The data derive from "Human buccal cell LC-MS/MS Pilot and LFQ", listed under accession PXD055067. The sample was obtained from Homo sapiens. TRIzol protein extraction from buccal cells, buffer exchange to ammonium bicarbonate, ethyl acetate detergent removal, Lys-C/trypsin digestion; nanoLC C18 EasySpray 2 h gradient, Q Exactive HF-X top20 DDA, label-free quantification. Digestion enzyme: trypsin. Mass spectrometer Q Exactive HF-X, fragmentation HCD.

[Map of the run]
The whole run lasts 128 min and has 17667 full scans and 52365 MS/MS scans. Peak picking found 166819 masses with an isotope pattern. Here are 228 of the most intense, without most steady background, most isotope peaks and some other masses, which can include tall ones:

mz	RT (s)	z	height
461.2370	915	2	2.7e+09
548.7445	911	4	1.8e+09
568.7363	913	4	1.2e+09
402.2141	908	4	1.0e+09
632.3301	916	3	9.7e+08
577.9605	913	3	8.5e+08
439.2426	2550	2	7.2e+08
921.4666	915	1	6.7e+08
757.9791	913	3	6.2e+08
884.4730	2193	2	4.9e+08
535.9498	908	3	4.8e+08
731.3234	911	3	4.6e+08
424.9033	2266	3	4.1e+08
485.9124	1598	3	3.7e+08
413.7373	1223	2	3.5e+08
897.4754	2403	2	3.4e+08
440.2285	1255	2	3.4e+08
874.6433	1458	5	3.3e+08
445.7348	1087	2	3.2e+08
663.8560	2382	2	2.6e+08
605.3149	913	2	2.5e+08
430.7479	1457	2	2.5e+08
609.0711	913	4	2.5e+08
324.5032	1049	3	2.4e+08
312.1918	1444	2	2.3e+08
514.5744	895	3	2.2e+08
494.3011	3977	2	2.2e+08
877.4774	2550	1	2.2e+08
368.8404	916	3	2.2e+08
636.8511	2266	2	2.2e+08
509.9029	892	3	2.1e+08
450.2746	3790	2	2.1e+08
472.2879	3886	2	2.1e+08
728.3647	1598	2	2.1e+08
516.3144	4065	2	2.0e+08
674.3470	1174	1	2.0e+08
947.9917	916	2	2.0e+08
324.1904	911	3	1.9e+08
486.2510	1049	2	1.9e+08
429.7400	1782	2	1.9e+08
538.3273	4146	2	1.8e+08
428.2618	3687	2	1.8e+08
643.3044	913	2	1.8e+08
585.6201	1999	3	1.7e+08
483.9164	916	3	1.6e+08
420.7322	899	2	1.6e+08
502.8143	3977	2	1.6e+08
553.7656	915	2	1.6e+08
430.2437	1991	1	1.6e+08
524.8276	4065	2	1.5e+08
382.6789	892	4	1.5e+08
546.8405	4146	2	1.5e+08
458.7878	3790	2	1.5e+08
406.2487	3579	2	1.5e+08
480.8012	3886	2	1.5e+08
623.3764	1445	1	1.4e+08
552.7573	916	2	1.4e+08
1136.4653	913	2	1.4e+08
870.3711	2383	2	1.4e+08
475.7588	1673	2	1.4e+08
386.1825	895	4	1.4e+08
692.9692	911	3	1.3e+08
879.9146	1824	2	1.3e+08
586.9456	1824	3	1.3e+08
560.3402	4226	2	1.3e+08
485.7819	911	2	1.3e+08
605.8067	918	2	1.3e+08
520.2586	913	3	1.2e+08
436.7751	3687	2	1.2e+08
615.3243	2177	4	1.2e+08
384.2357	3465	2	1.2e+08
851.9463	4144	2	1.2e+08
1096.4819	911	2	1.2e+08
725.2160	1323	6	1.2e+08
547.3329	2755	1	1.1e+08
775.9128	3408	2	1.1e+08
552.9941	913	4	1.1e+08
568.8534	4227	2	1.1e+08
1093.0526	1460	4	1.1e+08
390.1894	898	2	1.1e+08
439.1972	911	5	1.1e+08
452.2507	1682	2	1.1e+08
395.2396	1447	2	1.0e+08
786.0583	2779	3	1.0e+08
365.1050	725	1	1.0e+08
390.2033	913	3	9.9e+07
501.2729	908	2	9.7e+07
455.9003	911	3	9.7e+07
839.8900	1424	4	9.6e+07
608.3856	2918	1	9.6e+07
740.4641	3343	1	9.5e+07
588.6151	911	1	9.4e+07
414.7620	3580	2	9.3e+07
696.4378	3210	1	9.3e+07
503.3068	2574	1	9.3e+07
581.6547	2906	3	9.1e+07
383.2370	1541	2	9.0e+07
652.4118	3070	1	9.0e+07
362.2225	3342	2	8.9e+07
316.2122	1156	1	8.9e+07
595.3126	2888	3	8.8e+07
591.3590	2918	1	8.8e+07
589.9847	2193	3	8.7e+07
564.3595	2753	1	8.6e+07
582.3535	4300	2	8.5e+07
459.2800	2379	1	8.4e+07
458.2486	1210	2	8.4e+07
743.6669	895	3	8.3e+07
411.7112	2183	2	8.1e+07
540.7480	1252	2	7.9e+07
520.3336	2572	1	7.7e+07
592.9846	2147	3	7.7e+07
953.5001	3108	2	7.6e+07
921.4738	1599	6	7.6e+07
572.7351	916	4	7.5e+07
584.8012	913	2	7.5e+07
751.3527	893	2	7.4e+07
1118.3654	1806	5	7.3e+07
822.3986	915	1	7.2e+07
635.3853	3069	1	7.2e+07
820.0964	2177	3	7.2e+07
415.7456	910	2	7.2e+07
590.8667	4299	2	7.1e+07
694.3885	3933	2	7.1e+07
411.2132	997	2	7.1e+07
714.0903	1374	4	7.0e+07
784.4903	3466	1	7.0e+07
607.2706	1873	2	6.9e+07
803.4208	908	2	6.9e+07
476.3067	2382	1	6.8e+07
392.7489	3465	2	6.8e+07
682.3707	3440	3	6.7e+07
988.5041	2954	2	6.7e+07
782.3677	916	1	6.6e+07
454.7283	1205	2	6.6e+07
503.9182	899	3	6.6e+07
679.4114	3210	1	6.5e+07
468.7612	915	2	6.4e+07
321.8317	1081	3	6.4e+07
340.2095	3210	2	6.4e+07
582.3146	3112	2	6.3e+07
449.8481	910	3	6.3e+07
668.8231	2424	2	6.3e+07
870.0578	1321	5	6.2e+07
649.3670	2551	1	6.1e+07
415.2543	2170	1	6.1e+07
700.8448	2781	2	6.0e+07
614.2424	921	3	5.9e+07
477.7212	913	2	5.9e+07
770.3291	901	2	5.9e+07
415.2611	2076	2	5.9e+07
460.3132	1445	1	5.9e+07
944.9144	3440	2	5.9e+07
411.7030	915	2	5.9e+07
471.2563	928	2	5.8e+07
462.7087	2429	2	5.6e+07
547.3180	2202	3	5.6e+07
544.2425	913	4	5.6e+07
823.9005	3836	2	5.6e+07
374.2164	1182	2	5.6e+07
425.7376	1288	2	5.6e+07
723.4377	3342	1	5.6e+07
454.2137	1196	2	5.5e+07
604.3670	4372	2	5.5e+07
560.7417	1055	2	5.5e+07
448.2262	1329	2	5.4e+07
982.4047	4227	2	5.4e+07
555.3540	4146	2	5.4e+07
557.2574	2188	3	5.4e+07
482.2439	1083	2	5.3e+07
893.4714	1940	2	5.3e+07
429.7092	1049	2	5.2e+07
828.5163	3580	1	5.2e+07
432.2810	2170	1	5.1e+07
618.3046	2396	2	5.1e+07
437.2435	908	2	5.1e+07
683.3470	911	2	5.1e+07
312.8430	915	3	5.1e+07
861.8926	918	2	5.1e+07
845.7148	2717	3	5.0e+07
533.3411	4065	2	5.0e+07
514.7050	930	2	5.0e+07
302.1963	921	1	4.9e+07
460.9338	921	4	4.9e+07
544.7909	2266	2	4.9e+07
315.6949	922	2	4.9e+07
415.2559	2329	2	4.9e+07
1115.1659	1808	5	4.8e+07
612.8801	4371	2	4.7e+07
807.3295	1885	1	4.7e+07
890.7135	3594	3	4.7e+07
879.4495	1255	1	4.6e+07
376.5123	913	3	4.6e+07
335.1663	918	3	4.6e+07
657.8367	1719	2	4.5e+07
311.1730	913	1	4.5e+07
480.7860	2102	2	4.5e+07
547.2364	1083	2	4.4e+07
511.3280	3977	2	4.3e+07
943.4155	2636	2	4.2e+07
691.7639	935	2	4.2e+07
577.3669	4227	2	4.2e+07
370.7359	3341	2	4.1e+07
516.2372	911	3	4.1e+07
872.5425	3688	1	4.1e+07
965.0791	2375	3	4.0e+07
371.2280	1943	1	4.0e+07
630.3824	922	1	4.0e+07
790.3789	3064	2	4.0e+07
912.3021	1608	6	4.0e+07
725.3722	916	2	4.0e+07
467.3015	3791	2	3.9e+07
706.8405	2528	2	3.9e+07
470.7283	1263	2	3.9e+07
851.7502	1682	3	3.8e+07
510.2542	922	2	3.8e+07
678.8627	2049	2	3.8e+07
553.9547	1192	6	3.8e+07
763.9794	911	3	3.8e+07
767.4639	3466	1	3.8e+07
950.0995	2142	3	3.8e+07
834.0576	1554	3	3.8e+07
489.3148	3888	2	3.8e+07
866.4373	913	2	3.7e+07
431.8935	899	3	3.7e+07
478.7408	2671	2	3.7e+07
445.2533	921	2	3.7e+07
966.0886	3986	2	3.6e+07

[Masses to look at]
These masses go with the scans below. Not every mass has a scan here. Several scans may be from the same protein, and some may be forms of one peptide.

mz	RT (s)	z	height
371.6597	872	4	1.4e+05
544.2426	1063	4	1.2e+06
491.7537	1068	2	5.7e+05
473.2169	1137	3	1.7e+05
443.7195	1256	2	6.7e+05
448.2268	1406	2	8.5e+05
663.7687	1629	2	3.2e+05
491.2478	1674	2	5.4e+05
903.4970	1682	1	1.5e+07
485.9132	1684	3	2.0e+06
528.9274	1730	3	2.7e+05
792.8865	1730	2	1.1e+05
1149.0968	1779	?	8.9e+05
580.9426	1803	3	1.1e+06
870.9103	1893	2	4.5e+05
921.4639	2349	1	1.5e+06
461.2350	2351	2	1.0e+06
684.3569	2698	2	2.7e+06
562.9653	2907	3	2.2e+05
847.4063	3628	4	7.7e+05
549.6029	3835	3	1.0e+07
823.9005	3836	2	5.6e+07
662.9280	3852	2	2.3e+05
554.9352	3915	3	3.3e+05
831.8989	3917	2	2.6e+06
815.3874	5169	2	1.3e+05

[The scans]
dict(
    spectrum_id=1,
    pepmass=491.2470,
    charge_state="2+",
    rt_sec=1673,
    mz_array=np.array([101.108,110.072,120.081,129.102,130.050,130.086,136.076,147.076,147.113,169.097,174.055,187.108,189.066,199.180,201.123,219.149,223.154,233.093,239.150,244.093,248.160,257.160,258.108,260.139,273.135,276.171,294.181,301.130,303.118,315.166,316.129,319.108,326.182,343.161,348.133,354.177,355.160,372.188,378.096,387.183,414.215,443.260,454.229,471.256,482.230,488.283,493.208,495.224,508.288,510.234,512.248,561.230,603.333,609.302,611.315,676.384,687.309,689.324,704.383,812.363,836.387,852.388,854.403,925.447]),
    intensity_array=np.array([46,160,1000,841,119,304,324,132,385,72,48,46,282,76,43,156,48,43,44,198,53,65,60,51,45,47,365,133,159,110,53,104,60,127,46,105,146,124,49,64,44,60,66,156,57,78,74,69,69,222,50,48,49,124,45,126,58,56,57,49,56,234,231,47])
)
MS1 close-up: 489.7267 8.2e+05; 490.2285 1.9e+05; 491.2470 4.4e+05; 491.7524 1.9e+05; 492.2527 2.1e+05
Proposed sequence: unidentified

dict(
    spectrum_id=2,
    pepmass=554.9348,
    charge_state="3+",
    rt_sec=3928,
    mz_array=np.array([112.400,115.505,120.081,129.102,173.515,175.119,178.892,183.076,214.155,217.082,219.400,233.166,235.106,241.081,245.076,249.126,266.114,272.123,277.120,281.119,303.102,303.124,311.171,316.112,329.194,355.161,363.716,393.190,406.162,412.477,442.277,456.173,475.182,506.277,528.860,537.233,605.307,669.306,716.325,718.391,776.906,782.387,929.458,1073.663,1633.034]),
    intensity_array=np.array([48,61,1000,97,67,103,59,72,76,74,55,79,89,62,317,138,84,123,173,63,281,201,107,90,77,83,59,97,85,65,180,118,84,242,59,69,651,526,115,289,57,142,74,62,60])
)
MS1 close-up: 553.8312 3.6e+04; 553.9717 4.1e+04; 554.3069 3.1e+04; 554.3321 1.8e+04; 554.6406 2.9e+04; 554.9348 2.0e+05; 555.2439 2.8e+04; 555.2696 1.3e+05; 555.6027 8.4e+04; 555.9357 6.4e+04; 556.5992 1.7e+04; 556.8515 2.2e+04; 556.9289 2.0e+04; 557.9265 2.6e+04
Proposed sequence: QLSFEEFIM(+31.99)LM(+15.99)AR [90%]
From: Protein S100-A9 (S100A9, P06702)
Assigned peaks:
imm F: 120.081
y1: 175.119
a2: 214.155
b3-H2O: 311.171
y3-CH4SO: 329.194
y3: 393.190
int(FEE): 406.162
y4-CH4SO: 442.277
y4: 506.277
y5-CH4SO: 605.307
y5: 669.306
b6-H2O: 716.325
y6-CH4SO: 718.391
y6: 782.387
y7: 929.458

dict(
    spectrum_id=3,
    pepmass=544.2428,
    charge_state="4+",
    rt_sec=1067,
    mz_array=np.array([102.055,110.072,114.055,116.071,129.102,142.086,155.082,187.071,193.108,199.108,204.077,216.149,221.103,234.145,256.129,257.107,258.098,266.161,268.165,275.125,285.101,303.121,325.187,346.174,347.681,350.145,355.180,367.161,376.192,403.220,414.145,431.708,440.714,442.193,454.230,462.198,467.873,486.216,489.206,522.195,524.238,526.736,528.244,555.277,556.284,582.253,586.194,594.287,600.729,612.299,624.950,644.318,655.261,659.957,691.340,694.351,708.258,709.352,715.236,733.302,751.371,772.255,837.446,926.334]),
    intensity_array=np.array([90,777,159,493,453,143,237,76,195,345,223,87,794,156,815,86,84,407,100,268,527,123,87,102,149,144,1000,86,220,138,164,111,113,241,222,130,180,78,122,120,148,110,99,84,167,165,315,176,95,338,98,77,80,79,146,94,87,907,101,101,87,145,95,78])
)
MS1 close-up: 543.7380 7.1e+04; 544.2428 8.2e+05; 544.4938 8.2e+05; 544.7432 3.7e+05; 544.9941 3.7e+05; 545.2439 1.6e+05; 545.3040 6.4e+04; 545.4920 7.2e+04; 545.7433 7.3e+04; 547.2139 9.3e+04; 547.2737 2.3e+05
Proposed sequence: M(+15.99)HEGDEGPGHHHKPGLGEGT(-18.01)P [75%] / M(+15.99)HEGDEGPGHHHKPGLGE(-18.01)GTP [10%]
The peaks do not settle the modification site.
From: Protein S100-A9 (S100A9, P06702)
Assigned peaks (best match):
imm E: 102.055
imm H: 110.072
y1: 116.071
int(GP): 155.082
int(EG): 187.071
y2: 199.108
b2-CH4SO: 221.103
y3: 256.129
a2: 257.107
int(HK): 266.161
int(PGL): 268.165
int(HH): 275.125
b2: 285.101
int(PGLG): 325.187
b3-CH4SO: 350.145
y4-H2O: 367.161
int(HHK): 403.220
b3: 414.145
y5: 442.193
int(PGLGE): 454.230
b13+++: 489.206
b5-CH4SO: 522.195
precursor-CH4SO++++: 528.244
y6: 555.277
y11++: 556.284
b5: 586.194
y7-H2O: 594.287
b11++: 600.729
y7: 612.299
y13-H2O++: 644.318
y8-H2O: 691.340
int(PGHHHK): 694.351
b7-CH4SO: 708.258
y8: 709.352
b6: 715.236
b13++: 733.302
b7: 772.255
y9: 837.446
b9: 926.334

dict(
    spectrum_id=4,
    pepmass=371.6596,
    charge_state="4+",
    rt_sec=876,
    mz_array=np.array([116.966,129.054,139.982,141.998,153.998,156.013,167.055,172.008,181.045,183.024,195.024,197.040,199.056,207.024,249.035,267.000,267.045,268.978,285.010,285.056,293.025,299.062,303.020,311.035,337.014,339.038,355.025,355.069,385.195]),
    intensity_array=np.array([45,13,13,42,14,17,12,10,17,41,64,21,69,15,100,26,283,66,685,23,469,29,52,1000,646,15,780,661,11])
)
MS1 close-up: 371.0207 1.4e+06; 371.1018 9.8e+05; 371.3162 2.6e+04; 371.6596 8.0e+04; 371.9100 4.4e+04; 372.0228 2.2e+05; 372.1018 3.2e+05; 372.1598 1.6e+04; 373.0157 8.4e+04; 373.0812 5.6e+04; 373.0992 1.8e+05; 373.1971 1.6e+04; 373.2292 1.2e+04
Proposed sequence: M(+15.99)HEGDEGPGHHHK [30%]
From: Protein S100-A9 (S100A9, P06702), if the peptide is right
Assigned peaks:
y7++: 385.195

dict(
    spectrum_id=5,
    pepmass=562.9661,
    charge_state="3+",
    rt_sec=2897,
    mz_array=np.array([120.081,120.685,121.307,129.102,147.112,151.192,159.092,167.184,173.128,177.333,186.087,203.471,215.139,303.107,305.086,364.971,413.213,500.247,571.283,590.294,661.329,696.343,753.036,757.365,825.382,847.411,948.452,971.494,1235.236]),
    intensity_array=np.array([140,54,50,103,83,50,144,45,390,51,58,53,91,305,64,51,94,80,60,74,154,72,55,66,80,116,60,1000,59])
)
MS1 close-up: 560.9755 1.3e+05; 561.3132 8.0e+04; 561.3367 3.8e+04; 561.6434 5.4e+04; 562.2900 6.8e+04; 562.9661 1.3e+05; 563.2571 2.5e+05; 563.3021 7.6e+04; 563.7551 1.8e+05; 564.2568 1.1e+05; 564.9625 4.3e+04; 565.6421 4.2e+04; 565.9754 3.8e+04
Proposed sequence: IMLMARLTWASHEK [90%]
From: Protein S100-A9 (S100A9, P06702)
Assigned peaks:
y1-H2O: 129.102
y1: 147.112
imm W: 159.092
int(LT): 215.139
y3: 413.213
y4: 500.247
y5: 571.283
y6: 757.365
y8: 971.494

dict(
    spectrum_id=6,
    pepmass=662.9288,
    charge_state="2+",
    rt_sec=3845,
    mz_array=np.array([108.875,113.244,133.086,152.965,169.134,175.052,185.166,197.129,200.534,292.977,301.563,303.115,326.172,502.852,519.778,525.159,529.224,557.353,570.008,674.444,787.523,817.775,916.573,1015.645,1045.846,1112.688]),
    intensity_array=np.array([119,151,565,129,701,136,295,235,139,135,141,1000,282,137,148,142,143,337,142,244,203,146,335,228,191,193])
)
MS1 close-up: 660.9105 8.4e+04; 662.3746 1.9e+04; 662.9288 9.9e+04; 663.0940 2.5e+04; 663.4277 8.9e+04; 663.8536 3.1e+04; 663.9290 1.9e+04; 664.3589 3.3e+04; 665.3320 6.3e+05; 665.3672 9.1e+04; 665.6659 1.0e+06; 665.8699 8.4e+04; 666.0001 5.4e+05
Proposed sequence: IVPVEITISLLK [90%]
From: UMP-CMP kinase (CMPK1, P30085)
Assigned peaks:
a2: 185.166
int(PVE): 326.172
y6: 674.444
y7: 787.523
y8: 916.573
y9: 1015.645
y10: 1112.688

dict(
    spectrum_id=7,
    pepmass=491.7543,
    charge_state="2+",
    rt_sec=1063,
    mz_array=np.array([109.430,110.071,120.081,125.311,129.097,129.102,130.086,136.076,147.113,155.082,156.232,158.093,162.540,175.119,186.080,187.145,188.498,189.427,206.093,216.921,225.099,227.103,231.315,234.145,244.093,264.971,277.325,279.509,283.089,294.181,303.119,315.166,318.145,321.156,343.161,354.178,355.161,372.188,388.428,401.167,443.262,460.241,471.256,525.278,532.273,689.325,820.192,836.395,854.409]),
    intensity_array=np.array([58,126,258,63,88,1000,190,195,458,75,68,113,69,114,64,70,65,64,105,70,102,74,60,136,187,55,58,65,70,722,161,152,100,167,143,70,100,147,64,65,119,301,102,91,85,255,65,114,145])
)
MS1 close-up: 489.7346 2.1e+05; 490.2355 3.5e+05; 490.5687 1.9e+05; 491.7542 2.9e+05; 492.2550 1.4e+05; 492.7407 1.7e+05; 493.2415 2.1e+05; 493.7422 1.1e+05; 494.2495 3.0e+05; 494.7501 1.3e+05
Proposed sequence: KGADVW(+31.99)FK [90%]
From: Protein S100-A8 (S100A8, P05109)
Assigned peaks:
imm F: 120.081
y1-H2O: 129.102
y1-NH3: 130.086
y1: 147.113
int(GAD): 244.093
y2: 294.181
int(GADV): 343.161
b4-H2O: 354.178
b4-NH3: 355.161
b4: 372.188
a5: 443.262
b5: 471.256
b6: 689.325
b7: 836.395
y7: 854.409

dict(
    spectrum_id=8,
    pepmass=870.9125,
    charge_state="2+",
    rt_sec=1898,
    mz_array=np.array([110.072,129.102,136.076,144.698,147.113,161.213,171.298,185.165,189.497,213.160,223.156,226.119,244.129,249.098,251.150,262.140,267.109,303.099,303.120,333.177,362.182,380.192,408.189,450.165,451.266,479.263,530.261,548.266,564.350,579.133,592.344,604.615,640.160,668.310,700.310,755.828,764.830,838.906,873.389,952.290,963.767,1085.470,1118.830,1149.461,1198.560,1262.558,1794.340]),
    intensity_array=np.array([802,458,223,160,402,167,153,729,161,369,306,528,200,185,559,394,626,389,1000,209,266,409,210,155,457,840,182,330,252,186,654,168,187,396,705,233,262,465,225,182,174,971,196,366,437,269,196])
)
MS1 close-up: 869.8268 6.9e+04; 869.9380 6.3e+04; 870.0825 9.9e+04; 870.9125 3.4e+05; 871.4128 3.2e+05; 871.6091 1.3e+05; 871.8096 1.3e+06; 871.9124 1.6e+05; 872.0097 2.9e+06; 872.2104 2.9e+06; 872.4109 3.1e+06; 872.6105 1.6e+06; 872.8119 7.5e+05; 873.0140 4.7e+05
Proposed sequence: VIEHIM(+15.99)ED(-18.01)LDTNADK [40%] / VIEHIM(+15.99)EDLD(-18.01)TNADK [40%] / VIEHIM(+15.99)EDLDT(-18.01)NADK [10%]
The peaks do not settle the modification site.
From: Protein S100-A9 (S100A9, P06702)
Assigned peaks (best match):
imm H: 110.072
y1-H2O: 129.102
y1: 147.113
a2: 185.165
b2: 213.160
int(HI-CO): 223.156
y2-H2O: 244.129
int(EH-H2O): 249.098
int(HI): 251.150
y2: 262.140
int(EH): 267.109
y3: 333.177
int(IEH-H2O): 362.182
int(IEH): 380.192
a4: 451.266
b4: 479.263
y5-H2O: 530.261
y5: 548.266
a5: 564.350
b5: 592.344
y12-CH4SO++: 668.310
y12++: 700.310
y13-H2O++: 755.828
y13++: 764.830
precursor-CH4SO++: 838.906
y8: 873.389
y10-CH4SO: 1085.470
y10: 1149.461
y11-CH4SO: 1198.560
y11: 1262.558

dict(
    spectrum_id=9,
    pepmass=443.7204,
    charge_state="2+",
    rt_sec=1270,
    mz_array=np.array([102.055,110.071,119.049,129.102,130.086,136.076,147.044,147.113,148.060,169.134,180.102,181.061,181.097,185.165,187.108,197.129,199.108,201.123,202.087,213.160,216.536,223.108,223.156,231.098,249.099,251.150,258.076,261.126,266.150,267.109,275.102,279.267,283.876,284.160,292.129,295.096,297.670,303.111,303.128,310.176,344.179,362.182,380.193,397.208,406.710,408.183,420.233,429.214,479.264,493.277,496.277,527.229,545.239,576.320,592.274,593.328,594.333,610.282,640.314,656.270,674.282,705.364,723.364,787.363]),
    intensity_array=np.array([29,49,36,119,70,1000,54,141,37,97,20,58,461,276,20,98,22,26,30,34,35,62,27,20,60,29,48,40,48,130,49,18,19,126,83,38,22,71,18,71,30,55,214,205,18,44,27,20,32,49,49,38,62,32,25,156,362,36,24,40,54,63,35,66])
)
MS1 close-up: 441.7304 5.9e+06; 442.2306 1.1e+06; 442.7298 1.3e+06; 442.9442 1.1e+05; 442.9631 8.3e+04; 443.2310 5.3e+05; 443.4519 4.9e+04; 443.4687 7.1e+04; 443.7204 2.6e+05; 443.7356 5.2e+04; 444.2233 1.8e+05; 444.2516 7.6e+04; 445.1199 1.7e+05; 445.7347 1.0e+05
Proposed sequence: VIEHIM(+15.99)E [90%]
From: Protein S100-A9 (S100A9, P06702)
Assigned peaks:
imm E: 102.055
imm H: 110.071
y1: 148.060
a2: 185.165
b2: 213.160
y2-CH4SO: 231.098
y2: 295.096
y3-CH4SO: 344.179
y3: 408.183
b4: 479.264
y4-H2O: 527.229
y4: 545.239
y5-CH4SO: 610.282
y5-H2O: 656.270
y5: 674.282
y6-CH4SO: 723.364
y6: 787.363

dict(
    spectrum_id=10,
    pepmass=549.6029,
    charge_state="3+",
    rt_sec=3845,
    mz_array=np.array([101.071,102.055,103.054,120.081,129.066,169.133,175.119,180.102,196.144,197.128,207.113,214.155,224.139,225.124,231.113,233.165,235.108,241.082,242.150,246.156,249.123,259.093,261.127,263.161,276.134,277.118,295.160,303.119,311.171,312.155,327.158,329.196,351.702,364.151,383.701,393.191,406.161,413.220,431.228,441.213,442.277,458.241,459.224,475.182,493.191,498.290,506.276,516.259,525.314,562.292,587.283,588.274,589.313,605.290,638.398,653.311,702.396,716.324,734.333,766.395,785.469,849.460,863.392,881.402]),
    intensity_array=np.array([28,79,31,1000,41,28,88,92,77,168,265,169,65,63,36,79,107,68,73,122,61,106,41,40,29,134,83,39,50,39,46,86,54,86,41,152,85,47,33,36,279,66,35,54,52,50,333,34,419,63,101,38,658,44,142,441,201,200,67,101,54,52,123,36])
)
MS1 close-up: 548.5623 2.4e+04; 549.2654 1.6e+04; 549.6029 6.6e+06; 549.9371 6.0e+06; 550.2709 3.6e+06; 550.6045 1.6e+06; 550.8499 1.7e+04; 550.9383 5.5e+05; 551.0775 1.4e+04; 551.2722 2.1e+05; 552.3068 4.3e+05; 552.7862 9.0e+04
Relative to scan 2, this peptide measures about 16.00 Da lighter. The peaks in common include that scan's y1, y3 and y4. Moved by the same mass: scan 2's y5 to 653.311, y6 to 766.395.
Proposed sequence: QLSFEEFIM(+15.99)LM(+15.99)AR [99%]
From: Protein S100-A9 (S100A9, P06702)
Assigned peaks:
a1: 101.071
imm E: 102.055
imm F: 120.081
y1: 175.119
int(SF-CO): 207.113
a2: 214.155
b2-H2O: 224.139
b2-NH3: 225.124
int(SF): 235.108
int(EE-H2O): 241.082
b2: 242.150
y2: 246.156
int(FE-CO): 249.123
int(EE): 259.093
int(IM(+15.99)): 261.127
int(FE): 277.118
y5-CH4SO++: 295.160
b3-H2O: 311.171
b3-NH3: 312.155
y5++: 327.158
y6-CH4SO++: 351.702
int(SFE): 364.151
y6++: 383.701
y3: 393.191
int(FEE): 406.161
y4-CH4SO: 442.277
b4-H2O: 458.241
b4-NH3: 459.224
int(SFEE): 493.191
y4: 506.276
b5-H2O: 587.283
y5-CH4SO: 589.313
b5: 605.290
y5: 653.311
y6-CH4SO: 702.396
b6-H2O: 716.324
b6: 734.333
y6: 766.395
y7-CH4SO: 849.460
b7-H2O: 863.392
b7: 881.402

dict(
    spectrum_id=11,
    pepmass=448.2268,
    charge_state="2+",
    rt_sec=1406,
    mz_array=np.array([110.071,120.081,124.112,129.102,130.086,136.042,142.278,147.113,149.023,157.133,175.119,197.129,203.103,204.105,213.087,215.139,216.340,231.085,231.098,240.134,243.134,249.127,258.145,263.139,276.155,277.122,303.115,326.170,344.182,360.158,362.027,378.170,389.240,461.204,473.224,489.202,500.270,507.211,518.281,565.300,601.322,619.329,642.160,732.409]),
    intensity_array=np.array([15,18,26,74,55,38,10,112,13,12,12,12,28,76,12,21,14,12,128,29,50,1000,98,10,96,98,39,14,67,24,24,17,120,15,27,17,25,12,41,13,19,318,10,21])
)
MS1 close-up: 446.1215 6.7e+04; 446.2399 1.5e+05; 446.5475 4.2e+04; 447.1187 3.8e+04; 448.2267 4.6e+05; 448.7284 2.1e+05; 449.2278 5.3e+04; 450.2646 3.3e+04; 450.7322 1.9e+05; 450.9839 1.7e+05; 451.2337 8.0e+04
Proposed sequence: M(+31.99)LTELEK [90%]
From: Protein S100-A8 (S100A8, P05109)
Assigned peaks:
y1-H2O: 129.102
y1-NH3: 130.086
a1: 136.042
y1: 147.113
int(LT-H2O): 197.129
int(TE-CO): 203.103
int(TE-H2O): 213.087
int(LT): 215.139
int(TE): 231.098
int(EL): 243.134
a2: 249.127
y2-H2O: 258.145
y2: 276.155
b2: 277.122
int(LTE-H2O): 326.170
int(LTE): 344.182
b3-H2O: 360.158
b3: 378.170
y3: 389.240
int(TELE): 473.224
b4-H2O: 489.202
y4-H2O: 500.270
b4: 507.211
y4: 518.281
y5-H2O: 601.322
y5: 619.329
y6: 732.409

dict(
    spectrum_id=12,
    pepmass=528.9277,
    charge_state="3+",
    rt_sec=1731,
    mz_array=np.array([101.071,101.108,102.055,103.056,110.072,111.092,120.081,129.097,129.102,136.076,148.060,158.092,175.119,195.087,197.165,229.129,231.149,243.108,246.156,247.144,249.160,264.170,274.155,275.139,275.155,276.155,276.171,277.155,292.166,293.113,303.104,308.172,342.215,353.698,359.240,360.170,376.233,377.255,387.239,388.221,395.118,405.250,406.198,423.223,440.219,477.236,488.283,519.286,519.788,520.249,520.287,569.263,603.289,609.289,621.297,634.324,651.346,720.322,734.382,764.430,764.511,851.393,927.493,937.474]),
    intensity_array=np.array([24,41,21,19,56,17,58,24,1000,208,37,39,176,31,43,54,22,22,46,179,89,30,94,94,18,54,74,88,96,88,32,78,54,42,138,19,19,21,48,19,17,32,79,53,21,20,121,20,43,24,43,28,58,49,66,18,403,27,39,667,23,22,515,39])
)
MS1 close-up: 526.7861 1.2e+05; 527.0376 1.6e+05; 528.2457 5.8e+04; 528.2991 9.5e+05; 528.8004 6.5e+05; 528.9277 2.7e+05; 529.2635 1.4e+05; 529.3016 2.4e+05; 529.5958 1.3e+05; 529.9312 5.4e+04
Proposed sequence: LGHPDTLNQGEFKE [90%]
From: Protein S100-A9 (S100A9, P06702)
Assigned peaks:
imm Q: 101.071
imm K: 101.108
imm E: 102.055
imm H: 110.072
imm F: 120.081
y1: 148.060
y2: 276.155
b3: 308.172
y6-H2O++: 360.170
y3-NH3: 406.198
y3: 423.223
b5: 520.249
b6-H2O: 603.289
y5: 609.289
b6: 621.297
y6-NH3: 720.322
b7: 734.382
y7: 851.393

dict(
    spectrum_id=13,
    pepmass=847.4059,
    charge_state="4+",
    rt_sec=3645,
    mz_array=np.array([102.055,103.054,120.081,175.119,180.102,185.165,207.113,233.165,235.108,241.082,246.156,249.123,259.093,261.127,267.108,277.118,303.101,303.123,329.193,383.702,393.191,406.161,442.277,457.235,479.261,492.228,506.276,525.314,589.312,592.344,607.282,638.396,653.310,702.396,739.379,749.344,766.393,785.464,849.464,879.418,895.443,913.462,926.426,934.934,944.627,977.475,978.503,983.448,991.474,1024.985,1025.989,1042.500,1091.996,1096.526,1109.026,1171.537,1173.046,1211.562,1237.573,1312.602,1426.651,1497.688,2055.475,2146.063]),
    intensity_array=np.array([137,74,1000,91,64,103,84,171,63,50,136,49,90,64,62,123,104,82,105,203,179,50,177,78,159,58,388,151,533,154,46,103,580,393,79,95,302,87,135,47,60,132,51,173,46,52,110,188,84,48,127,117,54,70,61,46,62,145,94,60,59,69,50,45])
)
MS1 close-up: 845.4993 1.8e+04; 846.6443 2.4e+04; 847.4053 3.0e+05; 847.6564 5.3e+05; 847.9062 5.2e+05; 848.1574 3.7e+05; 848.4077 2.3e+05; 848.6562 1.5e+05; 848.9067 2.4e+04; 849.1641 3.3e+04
Proposed sequence: VIEHIM(+15.99)EDLDTNADKQLSFEEFIM(+31.99)LMAR [45%] / VIEHIM(+15.99)EDLDTNADKQLSFEEFIMLM(+31.99)AR [40%]
The peaks do not settle the modification site.
From: Protein S100-A9 (S100A9, P06702)
Assigned peaks (best match):
imm E: 102.055
imm F: 120.081
y1: 175.119
a2: 185.165
int(SF-CO): 207.113
int(SF): 235.108
int(EE-H2O): 241.082
y2: 246.156
int(FE-CO): 249.123
int(EE): 259.093
int(IM(+15.99)): 261.127
int(EH): 267.108
int(FE): 277.118
y6++: 383.702
int(FEE): 406.161
y7++: 457.235
b4: 479.261
b8++: 492.228
b5: 592.344
y5: 653.310
b6: 739.379
b13++: 749.344
y6: 766.393
y7: 913.462
b16-NH3++: 926.426
b16++: 934.934
b8: 983.448
b17++: 991.474
b18-H2O++: 1025.989
y8: 1042.500
b9: 1096.526
y9: 1171.537
b20++: 1173.046
b10: 1211.562
b21++: 1237.573
b11: 1312.602
b12: 1426.651
b13: 1497.688

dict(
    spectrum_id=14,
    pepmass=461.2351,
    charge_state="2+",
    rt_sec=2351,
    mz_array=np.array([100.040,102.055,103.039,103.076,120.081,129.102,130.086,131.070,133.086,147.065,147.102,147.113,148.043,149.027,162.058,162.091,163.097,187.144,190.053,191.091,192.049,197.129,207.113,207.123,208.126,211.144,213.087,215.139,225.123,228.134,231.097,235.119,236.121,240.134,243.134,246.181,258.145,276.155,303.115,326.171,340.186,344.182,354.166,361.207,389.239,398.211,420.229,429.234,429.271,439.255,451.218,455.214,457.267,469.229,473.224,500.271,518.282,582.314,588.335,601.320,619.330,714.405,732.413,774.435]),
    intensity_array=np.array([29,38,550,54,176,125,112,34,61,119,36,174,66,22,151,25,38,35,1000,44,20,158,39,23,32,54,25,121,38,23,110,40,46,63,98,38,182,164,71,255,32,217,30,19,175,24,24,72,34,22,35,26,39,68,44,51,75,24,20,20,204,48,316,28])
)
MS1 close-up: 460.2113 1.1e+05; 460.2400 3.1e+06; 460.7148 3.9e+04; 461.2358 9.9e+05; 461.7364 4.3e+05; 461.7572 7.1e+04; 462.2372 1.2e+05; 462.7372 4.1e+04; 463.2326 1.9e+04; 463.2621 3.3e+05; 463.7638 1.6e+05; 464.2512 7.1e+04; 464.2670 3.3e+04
Against scan 11, this peptide measures about 26.02 Da heavier. Shared peaks include scan 11's y1, y2, y3, y4, y5 and y6.
Proposed sequence: (+42.01)-M(+15.99)LTELEK [99%]
From: Protein S100-A8 (S100A8, P05109)
Assigned peaks:
imm E: 102.055
y1-H2O: 129.102
y1-NH3: 130.086
y1: 147.113
a1: 162.058
int(LT-CO): 187.144
b1: 190.053
int(LT-H2O): 197.129
int(TE-H2O): 213.087
int(LT): 215.139
int(EL-H2O): 225.123
int(TE): 231.097
int(EL): 243.134
y2-H2O: 258.145
y2: 276.155
int(LTE-H2O): 326.171
b3-CH4SO: 340.186
int(LTE): 344.182
y3: 389.239
precursor-CH4SO++: 429.234
int(LTEL): 457.267
b4-CH4SO: 469.229
int(TELE): 473.224
y4-H2O: 500.271
y4: 518.282
b5-CH4SO: 582.314
y5-H2O: 601.320
y5: 619.330
y6-H2O: 714.405
y6: 732.413

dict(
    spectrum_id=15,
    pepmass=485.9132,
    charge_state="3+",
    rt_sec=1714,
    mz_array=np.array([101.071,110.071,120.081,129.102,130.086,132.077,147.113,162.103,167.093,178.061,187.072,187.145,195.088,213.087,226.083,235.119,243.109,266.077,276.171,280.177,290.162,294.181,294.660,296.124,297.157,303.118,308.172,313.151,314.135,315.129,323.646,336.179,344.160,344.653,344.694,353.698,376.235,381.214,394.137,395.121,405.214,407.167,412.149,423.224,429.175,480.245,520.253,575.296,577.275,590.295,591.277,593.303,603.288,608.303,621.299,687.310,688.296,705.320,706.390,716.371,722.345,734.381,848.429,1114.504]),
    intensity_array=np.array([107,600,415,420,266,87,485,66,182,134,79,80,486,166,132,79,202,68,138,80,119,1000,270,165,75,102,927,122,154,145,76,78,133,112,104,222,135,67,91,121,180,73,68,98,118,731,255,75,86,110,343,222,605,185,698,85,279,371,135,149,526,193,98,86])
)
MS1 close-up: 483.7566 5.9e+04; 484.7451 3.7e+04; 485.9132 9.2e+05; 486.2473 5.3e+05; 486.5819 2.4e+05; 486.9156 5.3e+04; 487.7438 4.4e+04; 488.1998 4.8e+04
Relative to scan 12, the neutral mass is about 129.04 Da lighter. Shared peaks include scan 12's b3, b5, b6 and b7. Shifted by that mass: that scan's y2 to 147.113 (y1 here), y3 to 294.181 (y2 here), y5 to 480.245 (y4 here), y7 to 722.345 (y6 here).
Proposed sequence: LGHPDTLNQGEFK [99%]
From: Protein S100-A9 (S100A9, P06702)
Assigned peaks:
imm Q: 101.071
imm H: 110.071
imm F: 120.081
y1-H2O: 129.102
y1-NH3: 130.086
y1: 147.113
int(GH-CO): 167.093
int(GE): 187.072
int(GH): 195.088
int(PD): 213.087
int(HP): 235.119
int(NQ): 243.109
y2-H2O: 276.171
a3: 280.177
b3-H2O: 290.162
y2: 294.181
int(PDT-H2O): 296.124
b3: 308.172
int(PDT): 314.135
int(QGE): 315.129
y3-H2O: 405.214
int(GHPD): 407.167
y3: 423.224
int(NQGE): 429.175
y4: 480.245
b5: 520.253
y5-H2O: 590.295
y5-NH3: 591.277
a6: 593.303
b6-H2O: 603.288
y5: 608.303
b6: 621.299
y6-NH3: 705.320
a7: 706.390
b7-H2O: 716.371
y6: 722.345
b7: 734.381
b8: 848.429

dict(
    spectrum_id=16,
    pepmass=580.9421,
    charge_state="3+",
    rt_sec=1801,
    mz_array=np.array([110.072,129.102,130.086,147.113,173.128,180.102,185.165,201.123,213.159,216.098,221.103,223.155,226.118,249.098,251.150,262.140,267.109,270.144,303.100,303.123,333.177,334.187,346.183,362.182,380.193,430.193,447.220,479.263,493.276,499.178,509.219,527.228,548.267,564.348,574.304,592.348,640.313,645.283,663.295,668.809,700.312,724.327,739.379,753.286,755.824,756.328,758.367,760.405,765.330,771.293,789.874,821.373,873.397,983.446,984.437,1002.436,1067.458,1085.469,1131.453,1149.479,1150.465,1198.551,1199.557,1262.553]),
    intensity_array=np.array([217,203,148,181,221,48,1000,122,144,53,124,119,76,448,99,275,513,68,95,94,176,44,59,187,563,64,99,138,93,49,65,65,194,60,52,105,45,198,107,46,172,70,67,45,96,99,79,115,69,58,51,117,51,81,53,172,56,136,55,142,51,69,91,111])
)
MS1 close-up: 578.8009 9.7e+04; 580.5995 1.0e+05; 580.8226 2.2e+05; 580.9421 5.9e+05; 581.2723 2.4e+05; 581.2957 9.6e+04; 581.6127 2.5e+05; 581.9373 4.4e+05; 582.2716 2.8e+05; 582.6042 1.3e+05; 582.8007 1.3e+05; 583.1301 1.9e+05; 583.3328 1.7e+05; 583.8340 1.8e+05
Compared with scan 9, this peptide measures about 854.38 Da heavier. Shared peaks include that scan's b2 and b4. Shifted by that mass: that scan's y1 to 1002.436 (y9 here), y2 to 1149.479 (y10 here), y3 to 1262.553 (y11 here).
Proposed sequence: VIEHIM(+15.99)EDLD(-18.01)TNADK [80%]
From: Protein S100-A9 (S100A9, P06702), if the peptide is right
Assigned peaks:
imm H: 110.072
y1-H2O: 129.102
y1-NH3: 130.086
y1: 147.113
a2: 185.165
b2: 213.159
int(TN): 216.098
int(HI-CO): 223.155
int(EH-H2O): 249.098
int(HI): 251.150
y2: 262.140
int(EH): 267.109
y3: 333.177
int(IEH-H2O): 362.182
int(IEH): 380.193
y4-NH3: 430.193
y4: 447.220
b4: 479.263
int(IEHI): 493.276
int(EHIM(+15.99)): 527.228
y5: 548.267
a5: 564.348
b5: 592.348
y6: 645.283
y12++: 700.312
b6: 739.379
y13-H2O++: 755.824
y13-H2O++ isotope: 756.328
y7: 758.367
y14++: 821.373
y8: 873.397
b8: 983.446
y9: 1002.436
y10-CH4SO: 1085.469
y10-H2O: 1131.453
y10: 1149.479
y11-CH4SO: 1198.551
y11-CH4SO isotope: 1199.557
y11: 1262.553

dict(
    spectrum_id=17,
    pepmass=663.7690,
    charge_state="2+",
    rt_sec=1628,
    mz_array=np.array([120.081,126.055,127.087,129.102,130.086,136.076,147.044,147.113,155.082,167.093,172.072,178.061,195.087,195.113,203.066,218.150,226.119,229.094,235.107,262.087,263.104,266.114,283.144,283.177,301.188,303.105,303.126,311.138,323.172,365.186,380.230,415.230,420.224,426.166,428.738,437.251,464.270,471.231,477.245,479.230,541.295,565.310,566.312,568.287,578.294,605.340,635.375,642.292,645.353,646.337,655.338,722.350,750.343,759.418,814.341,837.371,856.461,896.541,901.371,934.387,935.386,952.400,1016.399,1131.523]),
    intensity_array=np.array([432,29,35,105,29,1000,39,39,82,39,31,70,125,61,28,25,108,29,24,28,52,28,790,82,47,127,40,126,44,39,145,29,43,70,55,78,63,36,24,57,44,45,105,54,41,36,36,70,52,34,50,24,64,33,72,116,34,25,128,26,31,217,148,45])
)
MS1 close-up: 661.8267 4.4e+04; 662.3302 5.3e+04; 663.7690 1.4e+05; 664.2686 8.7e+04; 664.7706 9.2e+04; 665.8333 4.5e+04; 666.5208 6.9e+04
Proposed sequence: YFDSGDYNM(+15.99)AK [99%]
From: Alpha-endosulfine (ENSA, O43768) (or a close relative)
Assigned peaks:
imm F: 120.081
y1-H2O: 129.102
y1-NH3: 130.086
imm Y: 136.076
y1: 147.113
int(DS): 203.066
y2: 218.150
int(FD-CO): 235.107
int(NM(+15.99)): 262.087
int(FD): 263.104
a2: 283.144
y3-CH4SO: 301.188
b2: 311.138
y3: 365.186
y4-CH4SO: 415.230
b3: 426.166
y4: 479.230
y5-CH4SO: 578.294
y5: 642.292
y7-CH4SO: 750.343
y7: 814.341
y8-CH4SO: 837.371
y8: 901.371
y9-CH4SO: 952.400
y9: 1016.399

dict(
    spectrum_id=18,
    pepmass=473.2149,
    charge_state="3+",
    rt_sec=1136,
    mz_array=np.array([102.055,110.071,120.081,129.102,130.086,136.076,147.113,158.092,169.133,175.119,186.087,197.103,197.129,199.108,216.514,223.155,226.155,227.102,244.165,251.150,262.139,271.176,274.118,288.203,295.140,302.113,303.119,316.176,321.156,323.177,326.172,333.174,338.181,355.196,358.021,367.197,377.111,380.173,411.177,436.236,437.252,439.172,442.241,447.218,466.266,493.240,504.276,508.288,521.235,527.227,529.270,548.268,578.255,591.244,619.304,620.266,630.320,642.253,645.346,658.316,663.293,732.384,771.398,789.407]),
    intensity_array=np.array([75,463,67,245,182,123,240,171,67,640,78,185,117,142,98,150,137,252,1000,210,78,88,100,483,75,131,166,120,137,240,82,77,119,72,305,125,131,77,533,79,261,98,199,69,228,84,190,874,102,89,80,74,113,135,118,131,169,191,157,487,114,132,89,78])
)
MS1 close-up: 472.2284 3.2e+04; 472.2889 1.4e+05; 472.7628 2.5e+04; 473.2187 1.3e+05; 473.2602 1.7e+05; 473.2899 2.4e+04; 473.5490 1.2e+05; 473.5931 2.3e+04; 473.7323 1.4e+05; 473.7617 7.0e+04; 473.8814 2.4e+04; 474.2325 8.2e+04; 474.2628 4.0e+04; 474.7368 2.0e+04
Proposed sequence: HIM(+15.99)EDLDTNADK [99%]
From: Protein S100-A9 (S100A9, P06702)
Assigned peaks:
imm E: 102.055
imm H: 110.071
y1-H2O: 129.102
y1-NH3: 130.086
y1: 147.113
a2: 223.155
b2: 251.150
y2: 262.139
y3: 333.174
b3-H2O: 380.173
y4: 447.218
b4: 527.227
y5: 548.268
b5-CH4SO: 578.255
b5: 642.253
y6: 663.293

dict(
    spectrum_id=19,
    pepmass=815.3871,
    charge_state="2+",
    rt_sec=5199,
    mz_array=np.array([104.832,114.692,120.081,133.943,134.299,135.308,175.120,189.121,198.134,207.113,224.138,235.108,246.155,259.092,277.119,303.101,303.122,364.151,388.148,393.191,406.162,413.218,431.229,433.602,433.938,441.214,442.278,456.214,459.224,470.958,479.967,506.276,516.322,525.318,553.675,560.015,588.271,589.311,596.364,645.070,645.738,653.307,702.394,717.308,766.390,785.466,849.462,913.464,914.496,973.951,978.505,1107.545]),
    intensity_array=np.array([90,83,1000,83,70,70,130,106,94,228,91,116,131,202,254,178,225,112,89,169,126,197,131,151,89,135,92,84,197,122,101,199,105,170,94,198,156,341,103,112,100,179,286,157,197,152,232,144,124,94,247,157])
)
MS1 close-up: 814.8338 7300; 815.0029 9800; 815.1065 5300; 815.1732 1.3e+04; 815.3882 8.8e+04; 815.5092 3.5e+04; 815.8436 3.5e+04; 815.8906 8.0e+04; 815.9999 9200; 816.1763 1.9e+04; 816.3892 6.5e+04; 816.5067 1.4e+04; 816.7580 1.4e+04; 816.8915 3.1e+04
Relative to scan 10, the neutral mass is about 17.03 Da lighter. The peaks in common include scan 10's y1, y2, y3, y4, y5 and y6. Shifted by that mass: scan 10's b5 to 588.271, b6 to 717.308.
Proposed sequence: (-17.03)-QLSFEEFIM(+15.99)LM(+15.99)AR [99%]
From: Protein S100-A9 (S100A9, P06702)
Assigned peaks:
imm F: 120.081
y1: 175.120
b2-H2O: 207.113
y2: 246.155
int(SFE): 364.151
int(FEE-H2O): 388.148
y3: 393.191
int(FEE): 406.162
a4: 431.229
b4-H2O: 441.214
y4-CH4SO: 442.278
b4: 459.224
y4: 506.276
b5: 588.271
y5-CH4SO: 589.311
y5: 653.307
y6-CH4SO: 702.394
b6: 717.308
y6: 766.390
y7-CH4SO: 849.462
y7: 913.464
y8-CH4SO: 978.505
y9-CH4SO: 1107.545

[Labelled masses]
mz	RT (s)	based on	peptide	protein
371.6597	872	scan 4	M(+15.99)HEGDEGPGHHHK (only a guess)	S100A9, if the peptide is right
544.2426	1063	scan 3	M(+15.99)HEGDEGPGHHHKPGLGEGT(-18.01)P (site uncertain)	S100A9
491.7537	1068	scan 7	KGADVW(+31.99)FK	S100A8
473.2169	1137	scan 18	HIM(+15.99)EDLDTNADK	S100A9
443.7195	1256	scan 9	VIEHIM(+15.99)E	S100A9
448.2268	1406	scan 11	M(+31.99)LTELEK	S100A8
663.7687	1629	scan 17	YFDSGDYNM(+15.99)AK	ENSA (or a close relative)
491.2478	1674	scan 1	no label	-
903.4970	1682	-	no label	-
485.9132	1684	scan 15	LGHPDTLNQGEFK	S100A9
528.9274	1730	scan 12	LGHPDTLNQGEFKE	S100A9
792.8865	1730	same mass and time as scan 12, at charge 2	LGHPDTLNQGEFKE	S100A9
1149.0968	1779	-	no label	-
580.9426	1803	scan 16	VIEHIM(+15.99)EDLD(-18.01)TNADK (uncertain)	S100A9, if the peptide is right
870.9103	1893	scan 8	VIEHIM(+15.99)ED(-18.01)LDTNADK (site uncertain)	S100A9
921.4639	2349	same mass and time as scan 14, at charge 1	(+42.01)-M(+15.99)LTELEK	S100A8
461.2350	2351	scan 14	(+42.01)-M(+15.99)LTELEK	S100A8
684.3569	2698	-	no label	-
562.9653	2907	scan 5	IMLMARLTWASHEK	S100A9
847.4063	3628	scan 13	VIEHIM(+15.99)EDLDTNADKQLSFEEFIM(+31.99)LMAR (site uncertain)	S100A9
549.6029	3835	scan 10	QLSFEEFIM(+15.99)LM(+15.99)AR	S100A9
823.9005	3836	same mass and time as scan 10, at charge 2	QLSFEEFIM(+15.99)LM(+15.99)AR	S100A9
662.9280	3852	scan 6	IVPVEITISLLK	CMPK1
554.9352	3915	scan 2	QLSFEEFIM(+31.99)LM(+15.99)AR	S100A9
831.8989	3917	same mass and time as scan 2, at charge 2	QLSFEEFIM(+31.99)LM(+15.99)AR	S100A9
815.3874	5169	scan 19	(-17.03)-QLSFEEFIM(+15.99)LM(+15.99)AR	S100A9

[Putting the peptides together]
- Scans 2, 3, 5, 8, 9, 10, 12, 13, 15, 18 and 19: 9 peptides of Protein S100-A9 (S100A9, P06702). These scans cover residues 26-39 and 58-114 of its 114 residues. Scans 4 and 16 may belong here too.
- Scans 7, 11 and 14: 2 peptides of Protein S100-A8 (S100A8, P05109). These scans cover residues 1-7 and 49-56 of its 93 residues.